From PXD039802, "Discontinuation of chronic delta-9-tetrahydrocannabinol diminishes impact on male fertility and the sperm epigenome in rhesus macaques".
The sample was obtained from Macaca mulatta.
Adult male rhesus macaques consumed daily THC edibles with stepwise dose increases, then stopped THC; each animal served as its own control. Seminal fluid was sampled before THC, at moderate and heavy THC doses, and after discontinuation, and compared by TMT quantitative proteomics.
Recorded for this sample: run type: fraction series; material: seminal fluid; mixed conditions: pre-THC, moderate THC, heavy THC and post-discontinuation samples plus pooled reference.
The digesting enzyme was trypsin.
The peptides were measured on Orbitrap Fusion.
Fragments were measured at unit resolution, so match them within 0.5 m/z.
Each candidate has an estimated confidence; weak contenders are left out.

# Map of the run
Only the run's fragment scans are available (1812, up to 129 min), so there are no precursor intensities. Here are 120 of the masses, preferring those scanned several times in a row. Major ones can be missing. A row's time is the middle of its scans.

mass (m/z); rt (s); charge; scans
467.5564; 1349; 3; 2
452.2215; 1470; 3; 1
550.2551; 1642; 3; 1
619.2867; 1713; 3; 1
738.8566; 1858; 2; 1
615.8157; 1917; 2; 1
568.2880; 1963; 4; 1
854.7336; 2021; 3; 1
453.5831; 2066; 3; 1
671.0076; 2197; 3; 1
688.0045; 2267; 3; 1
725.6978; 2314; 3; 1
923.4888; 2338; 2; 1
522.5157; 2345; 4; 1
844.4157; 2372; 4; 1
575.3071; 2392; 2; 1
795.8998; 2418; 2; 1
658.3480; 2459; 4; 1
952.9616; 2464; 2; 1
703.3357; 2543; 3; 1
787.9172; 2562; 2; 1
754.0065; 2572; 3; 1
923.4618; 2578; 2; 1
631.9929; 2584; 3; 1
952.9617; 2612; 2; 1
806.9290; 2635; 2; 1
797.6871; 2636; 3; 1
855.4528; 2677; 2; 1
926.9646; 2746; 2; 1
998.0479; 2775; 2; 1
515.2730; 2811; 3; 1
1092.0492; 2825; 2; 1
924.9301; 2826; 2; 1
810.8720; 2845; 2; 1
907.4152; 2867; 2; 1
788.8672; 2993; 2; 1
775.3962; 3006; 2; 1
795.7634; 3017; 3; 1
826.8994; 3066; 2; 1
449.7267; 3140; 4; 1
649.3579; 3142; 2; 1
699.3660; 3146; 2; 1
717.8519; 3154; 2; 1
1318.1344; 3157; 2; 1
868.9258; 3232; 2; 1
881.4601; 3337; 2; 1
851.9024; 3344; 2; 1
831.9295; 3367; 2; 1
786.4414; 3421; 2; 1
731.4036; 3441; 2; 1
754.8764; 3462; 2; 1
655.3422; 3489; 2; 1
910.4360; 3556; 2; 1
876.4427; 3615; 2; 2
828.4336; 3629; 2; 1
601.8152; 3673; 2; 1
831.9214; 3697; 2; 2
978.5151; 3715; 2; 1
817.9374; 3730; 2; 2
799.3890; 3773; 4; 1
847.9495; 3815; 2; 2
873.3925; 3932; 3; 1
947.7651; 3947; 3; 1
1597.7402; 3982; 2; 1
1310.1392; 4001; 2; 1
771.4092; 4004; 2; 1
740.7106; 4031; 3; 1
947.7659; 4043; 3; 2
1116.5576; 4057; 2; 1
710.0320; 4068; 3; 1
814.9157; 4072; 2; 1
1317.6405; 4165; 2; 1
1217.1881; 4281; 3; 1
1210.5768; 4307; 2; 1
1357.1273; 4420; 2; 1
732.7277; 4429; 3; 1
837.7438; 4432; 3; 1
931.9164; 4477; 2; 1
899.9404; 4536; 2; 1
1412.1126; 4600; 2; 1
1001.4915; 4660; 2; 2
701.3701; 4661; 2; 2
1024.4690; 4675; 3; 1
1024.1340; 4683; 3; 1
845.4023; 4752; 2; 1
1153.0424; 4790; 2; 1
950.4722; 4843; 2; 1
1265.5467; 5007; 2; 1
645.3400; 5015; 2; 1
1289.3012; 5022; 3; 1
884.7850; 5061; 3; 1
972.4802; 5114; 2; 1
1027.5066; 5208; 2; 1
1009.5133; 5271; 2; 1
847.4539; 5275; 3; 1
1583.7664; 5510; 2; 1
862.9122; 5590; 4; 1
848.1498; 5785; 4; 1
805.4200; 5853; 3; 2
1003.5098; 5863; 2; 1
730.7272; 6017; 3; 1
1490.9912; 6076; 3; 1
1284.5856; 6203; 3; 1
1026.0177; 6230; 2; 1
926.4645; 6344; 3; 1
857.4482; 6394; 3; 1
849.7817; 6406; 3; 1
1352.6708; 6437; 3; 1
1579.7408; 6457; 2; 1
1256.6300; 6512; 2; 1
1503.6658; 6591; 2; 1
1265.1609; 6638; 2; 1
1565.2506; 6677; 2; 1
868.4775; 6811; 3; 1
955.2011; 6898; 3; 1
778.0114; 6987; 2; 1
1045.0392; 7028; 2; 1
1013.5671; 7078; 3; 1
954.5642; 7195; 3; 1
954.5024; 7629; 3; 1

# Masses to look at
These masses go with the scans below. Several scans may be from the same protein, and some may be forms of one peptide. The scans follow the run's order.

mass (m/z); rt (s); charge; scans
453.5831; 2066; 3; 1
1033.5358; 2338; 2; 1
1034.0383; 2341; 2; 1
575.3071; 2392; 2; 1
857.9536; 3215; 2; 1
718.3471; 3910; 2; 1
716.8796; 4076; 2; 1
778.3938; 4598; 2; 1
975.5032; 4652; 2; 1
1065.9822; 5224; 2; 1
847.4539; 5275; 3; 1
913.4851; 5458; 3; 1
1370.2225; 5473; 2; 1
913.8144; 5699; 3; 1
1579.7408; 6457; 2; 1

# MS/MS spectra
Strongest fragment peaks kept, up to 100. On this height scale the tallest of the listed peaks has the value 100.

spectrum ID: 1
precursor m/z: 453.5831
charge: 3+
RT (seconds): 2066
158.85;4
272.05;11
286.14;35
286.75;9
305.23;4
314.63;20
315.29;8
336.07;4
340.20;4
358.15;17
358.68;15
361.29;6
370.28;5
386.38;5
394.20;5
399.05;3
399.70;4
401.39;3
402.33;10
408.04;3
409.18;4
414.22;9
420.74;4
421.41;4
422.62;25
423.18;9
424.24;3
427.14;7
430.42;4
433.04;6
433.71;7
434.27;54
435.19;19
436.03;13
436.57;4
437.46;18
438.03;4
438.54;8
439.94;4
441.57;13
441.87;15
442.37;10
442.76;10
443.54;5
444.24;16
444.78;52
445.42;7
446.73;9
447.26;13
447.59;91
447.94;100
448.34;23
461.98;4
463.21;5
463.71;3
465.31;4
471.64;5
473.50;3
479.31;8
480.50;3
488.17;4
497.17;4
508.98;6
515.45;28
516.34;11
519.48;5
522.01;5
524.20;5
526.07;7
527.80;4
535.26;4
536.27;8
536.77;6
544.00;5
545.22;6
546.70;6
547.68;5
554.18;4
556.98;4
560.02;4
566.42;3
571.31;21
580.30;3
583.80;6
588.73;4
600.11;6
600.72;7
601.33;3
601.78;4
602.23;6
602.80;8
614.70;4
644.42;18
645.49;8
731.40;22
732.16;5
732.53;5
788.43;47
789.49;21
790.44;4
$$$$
Leading candidate: [TMTpro]-EHGSELNLR
ID confidence: almost certain, 98%
Runners-up: none
Source protein: Glucose-6-phosphate isomerase (GPI, A0A1D5Q5F5)
Fragment annotation: b2++ (286.14); b3++ (314.63); b4++ (358.15); y3 (402.33); b5++ (422.62); b1 (434.27); b1 isotope (435.19); prec-H2O+++ (447.94); y4 (515.45); y4 isotope (516.34); b7++ (536.27); b2 (571.31); y5 (644.42); y5 isotope (645.49); y6 (731.40); y7 (788.43); y7 isotope (789.49)

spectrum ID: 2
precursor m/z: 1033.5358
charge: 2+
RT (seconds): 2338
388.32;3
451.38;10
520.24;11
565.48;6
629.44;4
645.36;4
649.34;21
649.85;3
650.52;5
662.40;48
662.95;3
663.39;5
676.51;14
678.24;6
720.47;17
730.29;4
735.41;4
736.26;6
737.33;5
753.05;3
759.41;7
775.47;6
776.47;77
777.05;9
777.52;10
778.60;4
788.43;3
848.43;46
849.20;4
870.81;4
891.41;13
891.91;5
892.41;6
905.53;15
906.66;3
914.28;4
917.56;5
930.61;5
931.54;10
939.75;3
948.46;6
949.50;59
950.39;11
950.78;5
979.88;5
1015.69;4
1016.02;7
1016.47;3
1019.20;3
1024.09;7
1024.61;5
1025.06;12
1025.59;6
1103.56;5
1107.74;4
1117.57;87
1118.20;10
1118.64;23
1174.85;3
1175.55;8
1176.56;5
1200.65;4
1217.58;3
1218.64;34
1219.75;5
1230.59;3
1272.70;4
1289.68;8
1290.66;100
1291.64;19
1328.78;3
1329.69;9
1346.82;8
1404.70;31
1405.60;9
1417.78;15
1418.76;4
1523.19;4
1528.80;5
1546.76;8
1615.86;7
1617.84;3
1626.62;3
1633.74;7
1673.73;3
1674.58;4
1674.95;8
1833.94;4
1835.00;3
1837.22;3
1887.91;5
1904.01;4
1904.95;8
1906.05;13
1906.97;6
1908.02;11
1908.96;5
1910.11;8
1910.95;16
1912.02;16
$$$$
Leading candidate: [TMTpro]-SGAEAQTPEDNPNK[TMTpro]
ID confidence: almost certain, 99%
Runners-up: none
Source protein: Trans-golgi network protein 2 (TGOLN2, A0A1D5QHS8)
Fragment annotation: y1 (451.38); b3 (520.24); y2 (565.48); y3-NH3 (645.36); b4 (649.34); y3 (662.40); b5 (720.47); y4-NH3 (759.41); y4 (776.47); b6 (848.43); y5 (891.41); b7-H2O (931.54); b7 (949.50); b7 isotope (950.39); prec-H2O++ (1024.61); y7 (1117.57); b9 (1175.55); b9 isotope (1176.56); y8-H2O (1200.65); y8 (1218.64); y8 isotope (1219.75); b10-H2O (1272.70); b10 (1290.66); b10 isotope (1291.64); y9-H2O (1328.78); y9-NH3 (1329.69); y9 (1346.82); b11 (1404.70); b11 isotope (1405.60); y10 (1417.78); y10 isotope (1418.76); y11-H2O (1528.80); y11 (1546.76); b13 (1615.86); y12 (1617.84); y13 (1674.95)

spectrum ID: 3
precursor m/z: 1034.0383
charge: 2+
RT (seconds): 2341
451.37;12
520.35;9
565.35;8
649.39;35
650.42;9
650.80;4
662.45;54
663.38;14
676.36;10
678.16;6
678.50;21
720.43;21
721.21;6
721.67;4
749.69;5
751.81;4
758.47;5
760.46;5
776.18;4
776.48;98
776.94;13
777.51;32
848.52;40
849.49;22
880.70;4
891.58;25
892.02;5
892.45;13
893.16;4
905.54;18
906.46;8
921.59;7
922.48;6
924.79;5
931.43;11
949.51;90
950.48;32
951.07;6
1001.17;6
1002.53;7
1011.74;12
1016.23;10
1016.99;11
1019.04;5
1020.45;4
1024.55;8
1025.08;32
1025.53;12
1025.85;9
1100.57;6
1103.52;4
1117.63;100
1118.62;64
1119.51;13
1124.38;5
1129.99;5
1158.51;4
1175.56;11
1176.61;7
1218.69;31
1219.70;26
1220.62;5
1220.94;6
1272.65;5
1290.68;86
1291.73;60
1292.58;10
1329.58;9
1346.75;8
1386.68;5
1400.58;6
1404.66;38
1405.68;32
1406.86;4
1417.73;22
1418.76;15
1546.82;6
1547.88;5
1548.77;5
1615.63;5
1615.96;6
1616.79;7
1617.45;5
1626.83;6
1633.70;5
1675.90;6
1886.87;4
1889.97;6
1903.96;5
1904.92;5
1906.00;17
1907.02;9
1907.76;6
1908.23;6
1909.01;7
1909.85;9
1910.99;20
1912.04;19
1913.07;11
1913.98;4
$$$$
Leading candidate: [TMTpro]-SGAEAQTPEDNPNK[TMTpro] picked at isotope +1
ID confidence: almost certain, 99%
Runners-up: none
Source protein: Trans-golgi network protein 2 (TGOLN2, A0A1D5QHS8)
Fragment annotation: y1 (451.37); b3 (520.35); y2 (565.35); b4 (649.39); b4 isotope (650.42); y3 (662.45); y3 isotope (663.38); b5 (720.43); y4-H2O (758.47); y4 (776.48); b6 (848.52); b6 isotope (849.49); y5 (891.58); a7 (921.59); b7-H2O (931.43); b7 (949.51); b7 isotope (950.48); y6-H2O (1002.53); y6 (1020.45); prec-H2O++ (1024.55); y7-NH3 (1100.57); y7 (1117.63); y7 isotope (1118.62); b9-NH3 (1158.51); b9 (1175.56); b9 isotope (1176.61); y8 (1218.69); y8 isotope (1219.70); b10-H2O (1272.65); b10 (1290.68); b10 isotope (1291.73); y9 (1346.75); b11-H2O (1386.68); b11 (1404.66); b11 isotope (1405.68); y10 (1417.73); y10 isotope (1418.76); y11 (1546.82); y11 isotope (1547.88)

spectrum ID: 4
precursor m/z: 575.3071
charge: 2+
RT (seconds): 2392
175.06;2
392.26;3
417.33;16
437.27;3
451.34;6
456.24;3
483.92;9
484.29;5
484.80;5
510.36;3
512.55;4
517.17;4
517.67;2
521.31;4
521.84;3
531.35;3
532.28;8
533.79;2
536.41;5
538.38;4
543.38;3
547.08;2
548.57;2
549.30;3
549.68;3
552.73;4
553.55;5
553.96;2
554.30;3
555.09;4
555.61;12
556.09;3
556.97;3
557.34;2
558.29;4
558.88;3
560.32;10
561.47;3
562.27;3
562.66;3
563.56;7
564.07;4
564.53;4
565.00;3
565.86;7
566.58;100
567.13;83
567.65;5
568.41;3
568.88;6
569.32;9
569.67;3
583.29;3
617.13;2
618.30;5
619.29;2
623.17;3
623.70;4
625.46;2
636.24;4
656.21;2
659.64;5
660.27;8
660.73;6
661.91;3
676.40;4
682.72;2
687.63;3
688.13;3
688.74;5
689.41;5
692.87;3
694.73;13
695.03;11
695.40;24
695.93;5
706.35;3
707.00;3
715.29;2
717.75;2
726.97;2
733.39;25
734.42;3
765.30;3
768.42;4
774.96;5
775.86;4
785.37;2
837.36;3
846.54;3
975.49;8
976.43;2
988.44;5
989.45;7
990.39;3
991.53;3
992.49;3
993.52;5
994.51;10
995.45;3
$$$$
Leading candidate: [TMTpro]-SPEDLER
ID confidence: highly likely, 90%
Runners-up: none
Source protein: Glucose-6-phosphate isomerase (GPI, A0A1D5Q5F5)
Fragment annotation: y1 (175.06); b1 (392.26); y3 (417.33); y4 (532.28); prec-H2O++ (566.58); prec-NH3++ (567.13); b3 (618.30); b3 isotope (619.29); b4 (733.39); b4 isotope (734.42); b5 (846.54); b6 (975.49); b6 isotope (976.43)

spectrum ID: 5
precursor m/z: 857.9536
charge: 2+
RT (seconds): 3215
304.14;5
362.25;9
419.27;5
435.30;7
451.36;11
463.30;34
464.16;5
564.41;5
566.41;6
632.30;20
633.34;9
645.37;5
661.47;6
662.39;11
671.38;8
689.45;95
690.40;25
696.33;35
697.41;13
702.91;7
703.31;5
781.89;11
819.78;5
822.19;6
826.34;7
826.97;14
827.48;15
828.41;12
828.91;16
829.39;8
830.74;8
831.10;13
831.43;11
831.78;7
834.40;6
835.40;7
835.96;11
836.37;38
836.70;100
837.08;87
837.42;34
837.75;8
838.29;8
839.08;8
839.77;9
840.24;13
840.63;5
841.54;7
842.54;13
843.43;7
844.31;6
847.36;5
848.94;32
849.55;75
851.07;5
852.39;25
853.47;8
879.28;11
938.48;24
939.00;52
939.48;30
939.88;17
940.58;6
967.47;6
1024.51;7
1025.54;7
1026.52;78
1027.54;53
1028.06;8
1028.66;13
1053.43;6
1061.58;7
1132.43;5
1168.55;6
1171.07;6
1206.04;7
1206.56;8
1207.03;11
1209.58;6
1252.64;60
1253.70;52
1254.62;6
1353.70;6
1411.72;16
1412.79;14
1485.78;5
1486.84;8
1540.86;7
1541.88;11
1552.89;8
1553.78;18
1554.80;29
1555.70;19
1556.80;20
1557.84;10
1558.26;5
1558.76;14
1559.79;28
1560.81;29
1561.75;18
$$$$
Leading candidate: [TMTpro]-GTPEPGPLSAAEER
ID confidence: almost certain, 99%
Runners-up: none
Source protein: Aspartyl aminopeptidase (DNPEP, A0A5F7ZEN1)
Fragment annotation: y2 (304.14); b1 (362.25); a2 (435.30); b2 (463.30); b2 isotope (464.16); y6-NH3 (645.37); a4 (661.47); y6 (662.39); b4-H2O (671.38); b4 (689.45); b4 isotope (690.40); prec-H2O++ (848.94); y10 (1026.52); y10 isotope (1027.54); b8 (1053.43); y12 (1252.64); y12 isotope (1253.70); y13 (1353.70); b12 (1411.72); b12 isotope (1412.79); b13 (1540.86)

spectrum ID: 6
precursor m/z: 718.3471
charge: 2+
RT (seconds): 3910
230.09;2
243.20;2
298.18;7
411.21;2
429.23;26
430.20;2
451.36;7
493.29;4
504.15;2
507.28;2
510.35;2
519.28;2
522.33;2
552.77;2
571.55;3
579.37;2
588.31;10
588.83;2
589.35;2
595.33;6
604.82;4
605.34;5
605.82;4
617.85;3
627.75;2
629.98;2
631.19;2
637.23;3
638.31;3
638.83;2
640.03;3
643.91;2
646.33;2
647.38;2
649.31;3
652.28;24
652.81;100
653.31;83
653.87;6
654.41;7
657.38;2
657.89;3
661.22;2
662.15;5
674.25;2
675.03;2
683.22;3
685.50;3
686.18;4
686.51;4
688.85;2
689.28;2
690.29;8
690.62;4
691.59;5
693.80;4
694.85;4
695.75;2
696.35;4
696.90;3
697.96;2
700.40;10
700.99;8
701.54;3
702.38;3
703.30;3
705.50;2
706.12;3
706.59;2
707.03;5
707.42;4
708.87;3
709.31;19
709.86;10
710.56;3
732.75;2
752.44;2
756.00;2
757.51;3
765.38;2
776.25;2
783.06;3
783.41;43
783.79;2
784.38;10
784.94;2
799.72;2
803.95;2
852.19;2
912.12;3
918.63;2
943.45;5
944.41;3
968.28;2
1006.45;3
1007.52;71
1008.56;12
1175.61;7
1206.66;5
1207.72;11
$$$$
Leading candidate: [TMTpro]-STC[Carbamidomethyl]PPC[Carbamidomethyl]PAEL
ID confidence: almost certain, 99%
Runners-up: none
Source protein: Ig-like domain-containing protein (F7HL06)
Fragment annotation: y2-H2O (243.20); y4 (429.23); y4 isotope (430.20); b2 (493.29); b3 (653.31); prec-H2O++ (709.31); y7 (783.41); y8 (943.45); y8 isotope (944.41); b6 (1007.52); b6 isotope (1008.56); b8 (1175.61)

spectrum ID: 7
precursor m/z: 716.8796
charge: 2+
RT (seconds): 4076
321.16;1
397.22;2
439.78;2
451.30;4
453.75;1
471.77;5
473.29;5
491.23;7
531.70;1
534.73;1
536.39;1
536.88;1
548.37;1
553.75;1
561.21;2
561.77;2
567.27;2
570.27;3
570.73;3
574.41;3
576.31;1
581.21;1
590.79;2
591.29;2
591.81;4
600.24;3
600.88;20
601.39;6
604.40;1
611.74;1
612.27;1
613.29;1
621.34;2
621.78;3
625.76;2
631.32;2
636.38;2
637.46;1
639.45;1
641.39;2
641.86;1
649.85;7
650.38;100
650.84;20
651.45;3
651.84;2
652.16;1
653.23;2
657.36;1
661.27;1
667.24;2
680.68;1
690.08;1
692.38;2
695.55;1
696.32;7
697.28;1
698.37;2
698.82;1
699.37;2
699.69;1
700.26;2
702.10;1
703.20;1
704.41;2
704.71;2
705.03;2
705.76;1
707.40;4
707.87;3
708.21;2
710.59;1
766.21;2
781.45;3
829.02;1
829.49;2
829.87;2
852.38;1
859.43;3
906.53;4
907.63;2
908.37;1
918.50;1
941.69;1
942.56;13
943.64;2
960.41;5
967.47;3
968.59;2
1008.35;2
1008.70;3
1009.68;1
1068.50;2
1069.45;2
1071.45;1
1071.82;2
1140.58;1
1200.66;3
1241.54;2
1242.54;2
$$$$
Leading candidate: [TMTpro]-PATGPTIEEVD
ID confidence: highly likely, 90%
Runners-up: none
Source protein: Heat shock 70 kDa protein 1-like (HSPA1L, F7CZ86)
Fragment annotation: b2 (473.29); y4 (491.23); b3 (574.41); prec-H2O++ (707.87); b6 (829.49); y8 (859.43); b7 (942.56); b7 isotope (943.64); y9 (960.41); b9 (1200.66)

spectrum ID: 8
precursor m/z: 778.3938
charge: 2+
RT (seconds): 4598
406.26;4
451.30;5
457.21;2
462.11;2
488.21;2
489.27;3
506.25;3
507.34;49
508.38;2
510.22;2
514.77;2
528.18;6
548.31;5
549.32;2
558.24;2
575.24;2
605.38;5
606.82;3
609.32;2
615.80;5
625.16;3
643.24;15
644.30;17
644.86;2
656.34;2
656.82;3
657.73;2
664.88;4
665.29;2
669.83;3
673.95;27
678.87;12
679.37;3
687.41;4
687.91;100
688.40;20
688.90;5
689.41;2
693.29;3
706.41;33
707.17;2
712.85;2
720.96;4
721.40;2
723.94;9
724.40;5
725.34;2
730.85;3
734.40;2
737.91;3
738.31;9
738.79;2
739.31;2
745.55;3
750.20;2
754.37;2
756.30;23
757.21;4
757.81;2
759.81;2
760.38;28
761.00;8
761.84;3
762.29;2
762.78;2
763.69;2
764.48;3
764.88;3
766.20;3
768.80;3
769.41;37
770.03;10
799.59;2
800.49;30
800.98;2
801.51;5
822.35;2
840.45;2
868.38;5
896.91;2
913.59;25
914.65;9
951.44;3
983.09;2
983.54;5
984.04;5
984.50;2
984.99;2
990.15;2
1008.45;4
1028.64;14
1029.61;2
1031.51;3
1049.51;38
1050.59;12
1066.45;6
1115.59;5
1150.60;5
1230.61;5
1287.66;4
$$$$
Leading candidate: [TMTpro]-TTPPVLDSDGSY
ID confidence: almost certain, 99%
Runners-up: none
Source protein: Ig-like domain-containing protein (F7HL06)
Fragment annotation: b1 (406.26); b2-H2O (489.27); b2 (507.34); b2 isotope (508.38); y5-H2O (510.22); y5 (528.18); y6-H2O (625.16); y6 (643.24); y7-H2O (738.31); y7 (756.30); y7 isotope (757.21); prec-H2O++ (769.41); b5 (800.49); b6 (913.59); b6 isotope (914.65); b7 (1028.64); b7 isotope (1029.61); y10-H2O (1031.51); y10 (1049.51); y10 isotope (1050.59); b8 (1115.59); y11 (1150.60); b9 (1230.61); b10 (1287.66)

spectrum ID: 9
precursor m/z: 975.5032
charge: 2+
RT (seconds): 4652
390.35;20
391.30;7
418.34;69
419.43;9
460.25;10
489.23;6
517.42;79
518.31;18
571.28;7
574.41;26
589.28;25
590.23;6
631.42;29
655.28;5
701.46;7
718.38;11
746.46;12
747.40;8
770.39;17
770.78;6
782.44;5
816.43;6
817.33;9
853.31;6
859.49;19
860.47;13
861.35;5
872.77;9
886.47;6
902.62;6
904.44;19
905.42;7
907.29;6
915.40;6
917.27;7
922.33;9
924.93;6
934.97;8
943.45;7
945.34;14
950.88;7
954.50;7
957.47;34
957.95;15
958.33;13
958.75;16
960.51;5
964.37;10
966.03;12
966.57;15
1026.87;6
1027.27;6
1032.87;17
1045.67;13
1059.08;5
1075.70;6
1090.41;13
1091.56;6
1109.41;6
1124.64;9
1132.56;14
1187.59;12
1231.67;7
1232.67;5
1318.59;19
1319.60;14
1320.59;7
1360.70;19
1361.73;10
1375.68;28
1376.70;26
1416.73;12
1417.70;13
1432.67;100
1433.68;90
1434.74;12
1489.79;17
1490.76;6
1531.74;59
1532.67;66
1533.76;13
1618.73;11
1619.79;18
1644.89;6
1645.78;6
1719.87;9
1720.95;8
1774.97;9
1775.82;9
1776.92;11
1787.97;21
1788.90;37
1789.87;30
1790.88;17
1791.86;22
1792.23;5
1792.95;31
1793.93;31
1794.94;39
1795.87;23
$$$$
Leading candidate: no reliable match

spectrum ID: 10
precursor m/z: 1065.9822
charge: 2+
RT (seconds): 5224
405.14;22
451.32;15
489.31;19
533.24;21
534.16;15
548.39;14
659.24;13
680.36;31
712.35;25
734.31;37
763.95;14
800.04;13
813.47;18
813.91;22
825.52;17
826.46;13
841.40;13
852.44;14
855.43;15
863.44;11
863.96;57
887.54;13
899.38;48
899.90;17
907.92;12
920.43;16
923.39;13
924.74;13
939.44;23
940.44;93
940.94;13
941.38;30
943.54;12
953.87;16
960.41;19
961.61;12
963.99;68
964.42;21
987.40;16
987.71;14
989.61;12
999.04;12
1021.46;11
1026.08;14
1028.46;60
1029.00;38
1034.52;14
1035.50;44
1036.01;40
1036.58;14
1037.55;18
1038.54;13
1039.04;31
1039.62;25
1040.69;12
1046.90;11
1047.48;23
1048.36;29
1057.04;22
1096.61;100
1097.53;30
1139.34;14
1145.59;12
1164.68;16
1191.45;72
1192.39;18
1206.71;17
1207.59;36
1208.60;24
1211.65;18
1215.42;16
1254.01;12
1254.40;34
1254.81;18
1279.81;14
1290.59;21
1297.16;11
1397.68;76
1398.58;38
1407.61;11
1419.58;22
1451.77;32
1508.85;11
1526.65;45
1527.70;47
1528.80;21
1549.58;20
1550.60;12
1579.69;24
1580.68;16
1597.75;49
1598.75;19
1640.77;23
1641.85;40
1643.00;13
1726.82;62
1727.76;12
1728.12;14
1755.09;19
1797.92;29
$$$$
Leading candidate: [TMTpro]-DYEEVGVDSVEAEAEEG
ID confidence: almost certain, 99%
Runners-up: none
Source protein: a variant or close relative of Tubulin alpha chain (TUBA1B, F7H3X3)
Fragment annotation: y4 (405.14); b3 (712.35); y7 (734.31); a4 (813.47); b4 (841.40); y9 (920.43); b5 (940.44); y10 (1035.50); prec-H2O++ (1057.04); b7 (1096.61); b7 isotope (1097.53); y12 (1191.45); y12 isotope (1192.39); b8 (1211.65); y13 (1290.59); b10 (1397.68); b10 isotope (1398.58); y14 (1419.58); b11 (1526.65); b11 isotope (1527.70); b12-H2O (1579.69); b12-H2O isotope (1580.68); b12 (1597.75); b12 isotope (1598.75); b13 (1726.82); b13 isotope (1727.76); b14 (1797.92)

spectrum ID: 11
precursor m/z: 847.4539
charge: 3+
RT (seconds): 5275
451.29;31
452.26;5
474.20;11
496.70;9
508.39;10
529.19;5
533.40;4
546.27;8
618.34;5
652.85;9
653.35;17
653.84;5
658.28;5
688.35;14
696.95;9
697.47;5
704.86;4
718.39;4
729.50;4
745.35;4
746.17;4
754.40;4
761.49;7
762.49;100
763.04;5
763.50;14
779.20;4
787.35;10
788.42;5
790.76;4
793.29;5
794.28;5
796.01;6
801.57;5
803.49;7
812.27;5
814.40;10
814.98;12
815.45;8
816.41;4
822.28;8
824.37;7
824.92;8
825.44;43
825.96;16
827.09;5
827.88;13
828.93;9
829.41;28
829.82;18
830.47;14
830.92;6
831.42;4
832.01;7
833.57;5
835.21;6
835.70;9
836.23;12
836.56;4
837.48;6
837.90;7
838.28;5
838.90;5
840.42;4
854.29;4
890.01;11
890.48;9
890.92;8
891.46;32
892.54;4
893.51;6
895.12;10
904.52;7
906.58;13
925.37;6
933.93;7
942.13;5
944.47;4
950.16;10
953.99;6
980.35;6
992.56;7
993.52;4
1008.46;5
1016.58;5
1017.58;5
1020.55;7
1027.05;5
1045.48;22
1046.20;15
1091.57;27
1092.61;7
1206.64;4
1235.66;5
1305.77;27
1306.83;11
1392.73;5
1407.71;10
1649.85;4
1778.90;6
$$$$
Leading candidate: [TMTpro]-EVTC[Carbamidomethyl]VVVDVSQEEPDVK[TMTpro]
ID confidence: almost certain, 99%
Runners-up: none
Source protein: Ig-like domain-containing protein (F7HL06)
Fragment annotation: y1 (451.29); y1 isotope (452.26); b6++ (496.70); b7++ (546.27); y8++ (618.34); b9++ (653.35); b10-H2O++ or b10-NH3++ (688.35); b10++ (696.95); y4 (762.49); y12++ (824.92); b12++ (825.44); b13++ (890.01); y5 (891.46); y5 isotope (892.54); b5 (893.51); y14++ (953.99); b6 (992.56); b6 isotope (993.52); y6 (1020.55); b7 (1091.57); b7 isotope (1092.61); b8 (1206.64); y8 (1235.66); b9 (1305.77); b9 isotope (1306.83); b10 (1392.73); b12 (1649.85); b13 (1778.90)

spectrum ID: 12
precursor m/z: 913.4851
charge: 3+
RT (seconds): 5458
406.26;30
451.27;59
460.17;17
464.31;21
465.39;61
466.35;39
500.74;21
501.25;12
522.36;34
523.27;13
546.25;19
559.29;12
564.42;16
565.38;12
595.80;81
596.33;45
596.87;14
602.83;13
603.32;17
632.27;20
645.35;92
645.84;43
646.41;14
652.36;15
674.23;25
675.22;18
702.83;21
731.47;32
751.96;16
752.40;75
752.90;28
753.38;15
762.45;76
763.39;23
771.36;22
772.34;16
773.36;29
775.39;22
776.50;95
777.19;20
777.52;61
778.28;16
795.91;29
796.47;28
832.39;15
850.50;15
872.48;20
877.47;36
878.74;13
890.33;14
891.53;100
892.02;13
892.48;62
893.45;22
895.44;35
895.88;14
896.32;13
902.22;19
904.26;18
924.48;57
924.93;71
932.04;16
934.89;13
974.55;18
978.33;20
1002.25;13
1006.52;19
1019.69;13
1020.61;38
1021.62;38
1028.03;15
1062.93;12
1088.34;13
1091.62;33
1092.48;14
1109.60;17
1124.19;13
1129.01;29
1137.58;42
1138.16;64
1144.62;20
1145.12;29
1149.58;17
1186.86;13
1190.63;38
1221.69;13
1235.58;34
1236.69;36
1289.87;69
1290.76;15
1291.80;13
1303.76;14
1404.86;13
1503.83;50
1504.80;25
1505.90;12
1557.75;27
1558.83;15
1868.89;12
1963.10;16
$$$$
Relative to scan 11, this peptide measures about 198.09 Da heavier. Recurring here: that scan's y1, y4, y5, y6 and y8. Moved by the same mass, divided by the ion's charge: scan 11's b5 to 1091.62 (b7 here), b6 to 1190.63 (b8 here), b7 to 1289.87 (b9 here), b7++ to 645.35 (b9++ here), b8 to 1404.86 (b10 here).
Leading candidate: [TMTpro]-TPEVTC[Carbamidomethyl]VVVDVSQEEPDVK[TMTpro]
ID confidence: almost certain, 99%
Runners-up: none
Source protein: Ig-like domain-containing protein (F7HL06)
Fragment annotation: b1 (406.26); y1 (451.27); b3 (632.27); b9++ (645.35); b10++ (702.83); b4 (731.47); b11++ (752.40); y4 (762.45); y4 isotope (763.39); y11++ (775.39); b12++ (795.91); b5 (832.39); y5 (891.53); b14++ (924.93); b6-H2O (974.55); y6 (1020.61); b7 (1091.62); b7 isotope (1092.48); y17-H2O++ (1109.60); b18++ (1144.62); b8 (1190.63); y8 (1235.58); b9 (1289.87); b9 isotope (1290.76); b10 (1404.86); b11 (1503.83); b11 isotope (1504.80)

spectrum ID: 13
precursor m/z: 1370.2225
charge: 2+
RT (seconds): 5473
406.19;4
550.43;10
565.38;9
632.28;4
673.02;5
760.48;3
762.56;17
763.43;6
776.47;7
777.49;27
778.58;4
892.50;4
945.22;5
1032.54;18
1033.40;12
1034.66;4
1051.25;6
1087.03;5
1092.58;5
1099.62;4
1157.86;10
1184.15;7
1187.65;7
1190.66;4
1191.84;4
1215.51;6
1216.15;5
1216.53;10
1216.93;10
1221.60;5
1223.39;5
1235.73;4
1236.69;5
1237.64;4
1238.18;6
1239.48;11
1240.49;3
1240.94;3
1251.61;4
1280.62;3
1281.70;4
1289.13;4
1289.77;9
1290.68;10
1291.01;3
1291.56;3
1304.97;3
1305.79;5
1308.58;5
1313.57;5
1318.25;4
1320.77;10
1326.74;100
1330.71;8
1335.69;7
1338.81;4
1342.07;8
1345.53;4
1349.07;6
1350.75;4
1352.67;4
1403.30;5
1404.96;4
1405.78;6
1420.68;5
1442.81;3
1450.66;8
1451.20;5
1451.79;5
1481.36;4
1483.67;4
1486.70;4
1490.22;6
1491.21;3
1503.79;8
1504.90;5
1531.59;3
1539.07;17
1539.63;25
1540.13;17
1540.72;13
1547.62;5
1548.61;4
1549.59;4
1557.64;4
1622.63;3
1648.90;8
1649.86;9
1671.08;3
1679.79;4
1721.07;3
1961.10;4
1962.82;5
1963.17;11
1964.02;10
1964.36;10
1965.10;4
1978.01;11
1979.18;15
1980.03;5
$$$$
Relative to scan 12, the neutral mass is about 1.00 Da heavier. The peaks in common include that scan's b1, b3, b8, b9, b11 and y4.
Leading candidate: [TMTpro]-TPEVTC[Carbamidomethyl]VVVDVSQ[Deamidated]EEPDVK[TMTpro]
ID confidence: more likely than not, 70%
Runners-up: anything else [less likely, 30%]
Source protein: Ig-like domain-containing protein (F7HL06), if the peptide is right
Fragment annotation: b1 (406.19); y2 (550.43); b3 (632.28); y4 (762.56); y4 isotope (763.43); b8 (1190.66); b8 isotope (1191.84); y8 (1236.69); y8 isotope (1237.64); b9 (1289.77); y9 (1335.69); y10 (1450.66); b11 (1503.79); b11 isotope (1504.90); y12 (1648.90); y12 isotope (1649.86); b15 (1978.01); b15 isotope (1979.18)

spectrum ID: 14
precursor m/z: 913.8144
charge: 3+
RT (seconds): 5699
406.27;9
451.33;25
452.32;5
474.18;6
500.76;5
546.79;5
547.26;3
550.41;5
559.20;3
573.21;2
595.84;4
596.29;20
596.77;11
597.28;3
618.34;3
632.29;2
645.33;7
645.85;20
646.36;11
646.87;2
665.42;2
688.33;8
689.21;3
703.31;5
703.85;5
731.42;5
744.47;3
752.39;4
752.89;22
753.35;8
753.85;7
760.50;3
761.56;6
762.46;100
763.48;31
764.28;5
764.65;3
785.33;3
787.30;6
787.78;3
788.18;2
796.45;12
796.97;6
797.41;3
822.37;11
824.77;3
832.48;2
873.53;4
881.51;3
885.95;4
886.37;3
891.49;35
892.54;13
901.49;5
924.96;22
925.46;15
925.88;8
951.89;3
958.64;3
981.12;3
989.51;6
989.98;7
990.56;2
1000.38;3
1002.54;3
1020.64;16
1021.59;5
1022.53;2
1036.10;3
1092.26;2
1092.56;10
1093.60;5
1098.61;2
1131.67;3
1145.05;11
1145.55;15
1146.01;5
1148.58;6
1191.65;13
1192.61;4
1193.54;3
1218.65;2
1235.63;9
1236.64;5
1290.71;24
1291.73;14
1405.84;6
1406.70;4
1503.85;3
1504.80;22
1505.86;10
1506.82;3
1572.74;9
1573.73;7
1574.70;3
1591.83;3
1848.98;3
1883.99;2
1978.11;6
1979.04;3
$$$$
Leading candidate: no confident match

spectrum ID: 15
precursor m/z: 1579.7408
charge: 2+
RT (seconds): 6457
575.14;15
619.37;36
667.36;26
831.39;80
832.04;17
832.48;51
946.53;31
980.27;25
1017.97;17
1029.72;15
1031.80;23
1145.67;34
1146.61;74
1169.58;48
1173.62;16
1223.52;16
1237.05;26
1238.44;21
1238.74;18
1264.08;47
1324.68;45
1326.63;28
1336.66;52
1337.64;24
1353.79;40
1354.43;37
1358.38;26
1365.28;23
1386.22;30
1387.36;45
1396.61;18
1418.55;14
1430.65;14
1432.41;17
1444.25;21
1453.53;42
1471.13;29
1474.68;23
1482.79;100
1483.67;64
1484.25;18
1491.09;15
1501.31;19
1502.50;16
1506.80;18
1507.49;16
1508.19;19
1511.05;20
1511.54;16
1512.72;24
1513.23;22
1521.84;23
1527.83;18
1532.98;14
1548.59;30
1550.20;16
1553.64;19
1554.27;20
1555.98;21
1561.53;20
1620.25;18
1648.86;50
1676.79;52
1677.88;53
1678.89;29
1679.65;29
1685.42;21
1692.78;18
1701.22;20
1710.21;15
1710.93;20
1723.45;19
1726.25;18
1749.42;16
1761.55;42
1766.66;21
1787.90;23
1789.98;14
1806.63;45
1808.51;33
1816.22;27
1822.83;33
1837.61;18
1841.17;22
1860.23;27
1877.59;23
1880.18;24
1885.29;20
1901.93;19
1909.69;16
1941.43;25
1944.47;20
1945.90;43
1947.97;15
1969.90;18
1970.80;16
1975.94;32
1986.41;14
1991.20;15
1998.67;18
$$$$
Leading candidate: [TMTpro]-DAAAEYDELAEPQDFQDDPDIIAFR
ID confidence: highly likely, 90%
Runners-up: none
Source protein: Dynactin subunit 4 (DCTN4, A0A1D5REW8)
Fragment annotation: y5 (619.37); y7 (831.39); y8 (946.53); b8 (1169.58); y11 (1336.66); y11 isotope (1337.64); b10 (1353.79); b11 (1482.79); b11 isotope (1483.67); y14 (1676.79); y14 isotope (1677.88); b14 (1822.83); b15 (1969.90); b15 isotope (1970.80)

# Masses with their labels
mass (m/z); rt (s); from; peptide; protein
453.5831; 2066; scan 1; [TMTpro]-EHGSELNLR; GPI
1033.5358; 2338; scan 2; [TMTpro]-SGAEAQTPEDNPNK[TMTpro]; TGOLN2
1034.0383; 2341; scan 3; [TMTpro]-SGAEAQTPEDNPNK[TMTpro] picked at isotope +1; TGOLN2
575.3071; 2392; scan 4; [TMTpro]-SPEDLER; GPI
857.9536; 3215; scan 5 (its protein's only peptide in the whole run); [TMTpro]-GTPEPGPLSAAEER; DNPEP (rests on one peptide)
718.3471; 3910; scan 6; [TMTpro]-STC[Carbamidomethyl]PPC[Carbamidomethyl]PAEL; Ig-like domain-containing protein (F7HL06)
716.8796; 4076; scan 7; [TMTpro]-PATGPTIEEVD; HSPA1L
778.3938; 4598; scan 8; [TMTpro]-TTPPVLDSDGSY; Ig-like domain-containing protein (F7HL06)
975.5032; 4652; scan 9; not assigned; -
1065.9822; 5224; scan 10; [TMTpro]-DYEEVGVDSVEAEAEEG; a variant or close relative of TUBA1B
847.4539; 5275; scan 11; [TMTpro]-EVTC[Carbamidomethyl]VVVDVSQEEPDVK[TMTpro]; Ig-like domain-containing protein (F7HL06)
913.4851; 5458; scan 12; [TMTpro]-TPEVTC[Carbamidomethyl]VVVDVSQEEPDVK[TMTpro]; Ig-like domain-containing protein (F7HL06)
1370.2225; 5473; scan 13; [TMTpro]-TPEVTC[Carbamidomethyl]VVVDVSQ[Deamidated]EEPDVK[TMTpro] (uncertain); Ig-like domain-containing protein (F7HL06), if the peptide is right
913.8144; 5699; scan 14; not assigned; -
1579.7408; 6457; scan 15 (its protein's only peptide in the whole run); [TMTpro]-DAAAEYDELAEPQDFQDDPDIIAFR; DCTN4 (rests on one peptide)

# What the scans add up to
- Scans 1 and 4: 2 peptides of Glucose-6-phosphate isomerase (GPI, A0A1D5Q5F5). These scans cover residues 61-69 and 497-503 of its 600 residues.
- Scans 6, 8, 11 and 12: 4 peptides of Ig-like domain-containing protein (F7HL06). These scans cover residues 142-151, 173-191 and 310-321 of its 438 residues. Scan 13 may belong here too.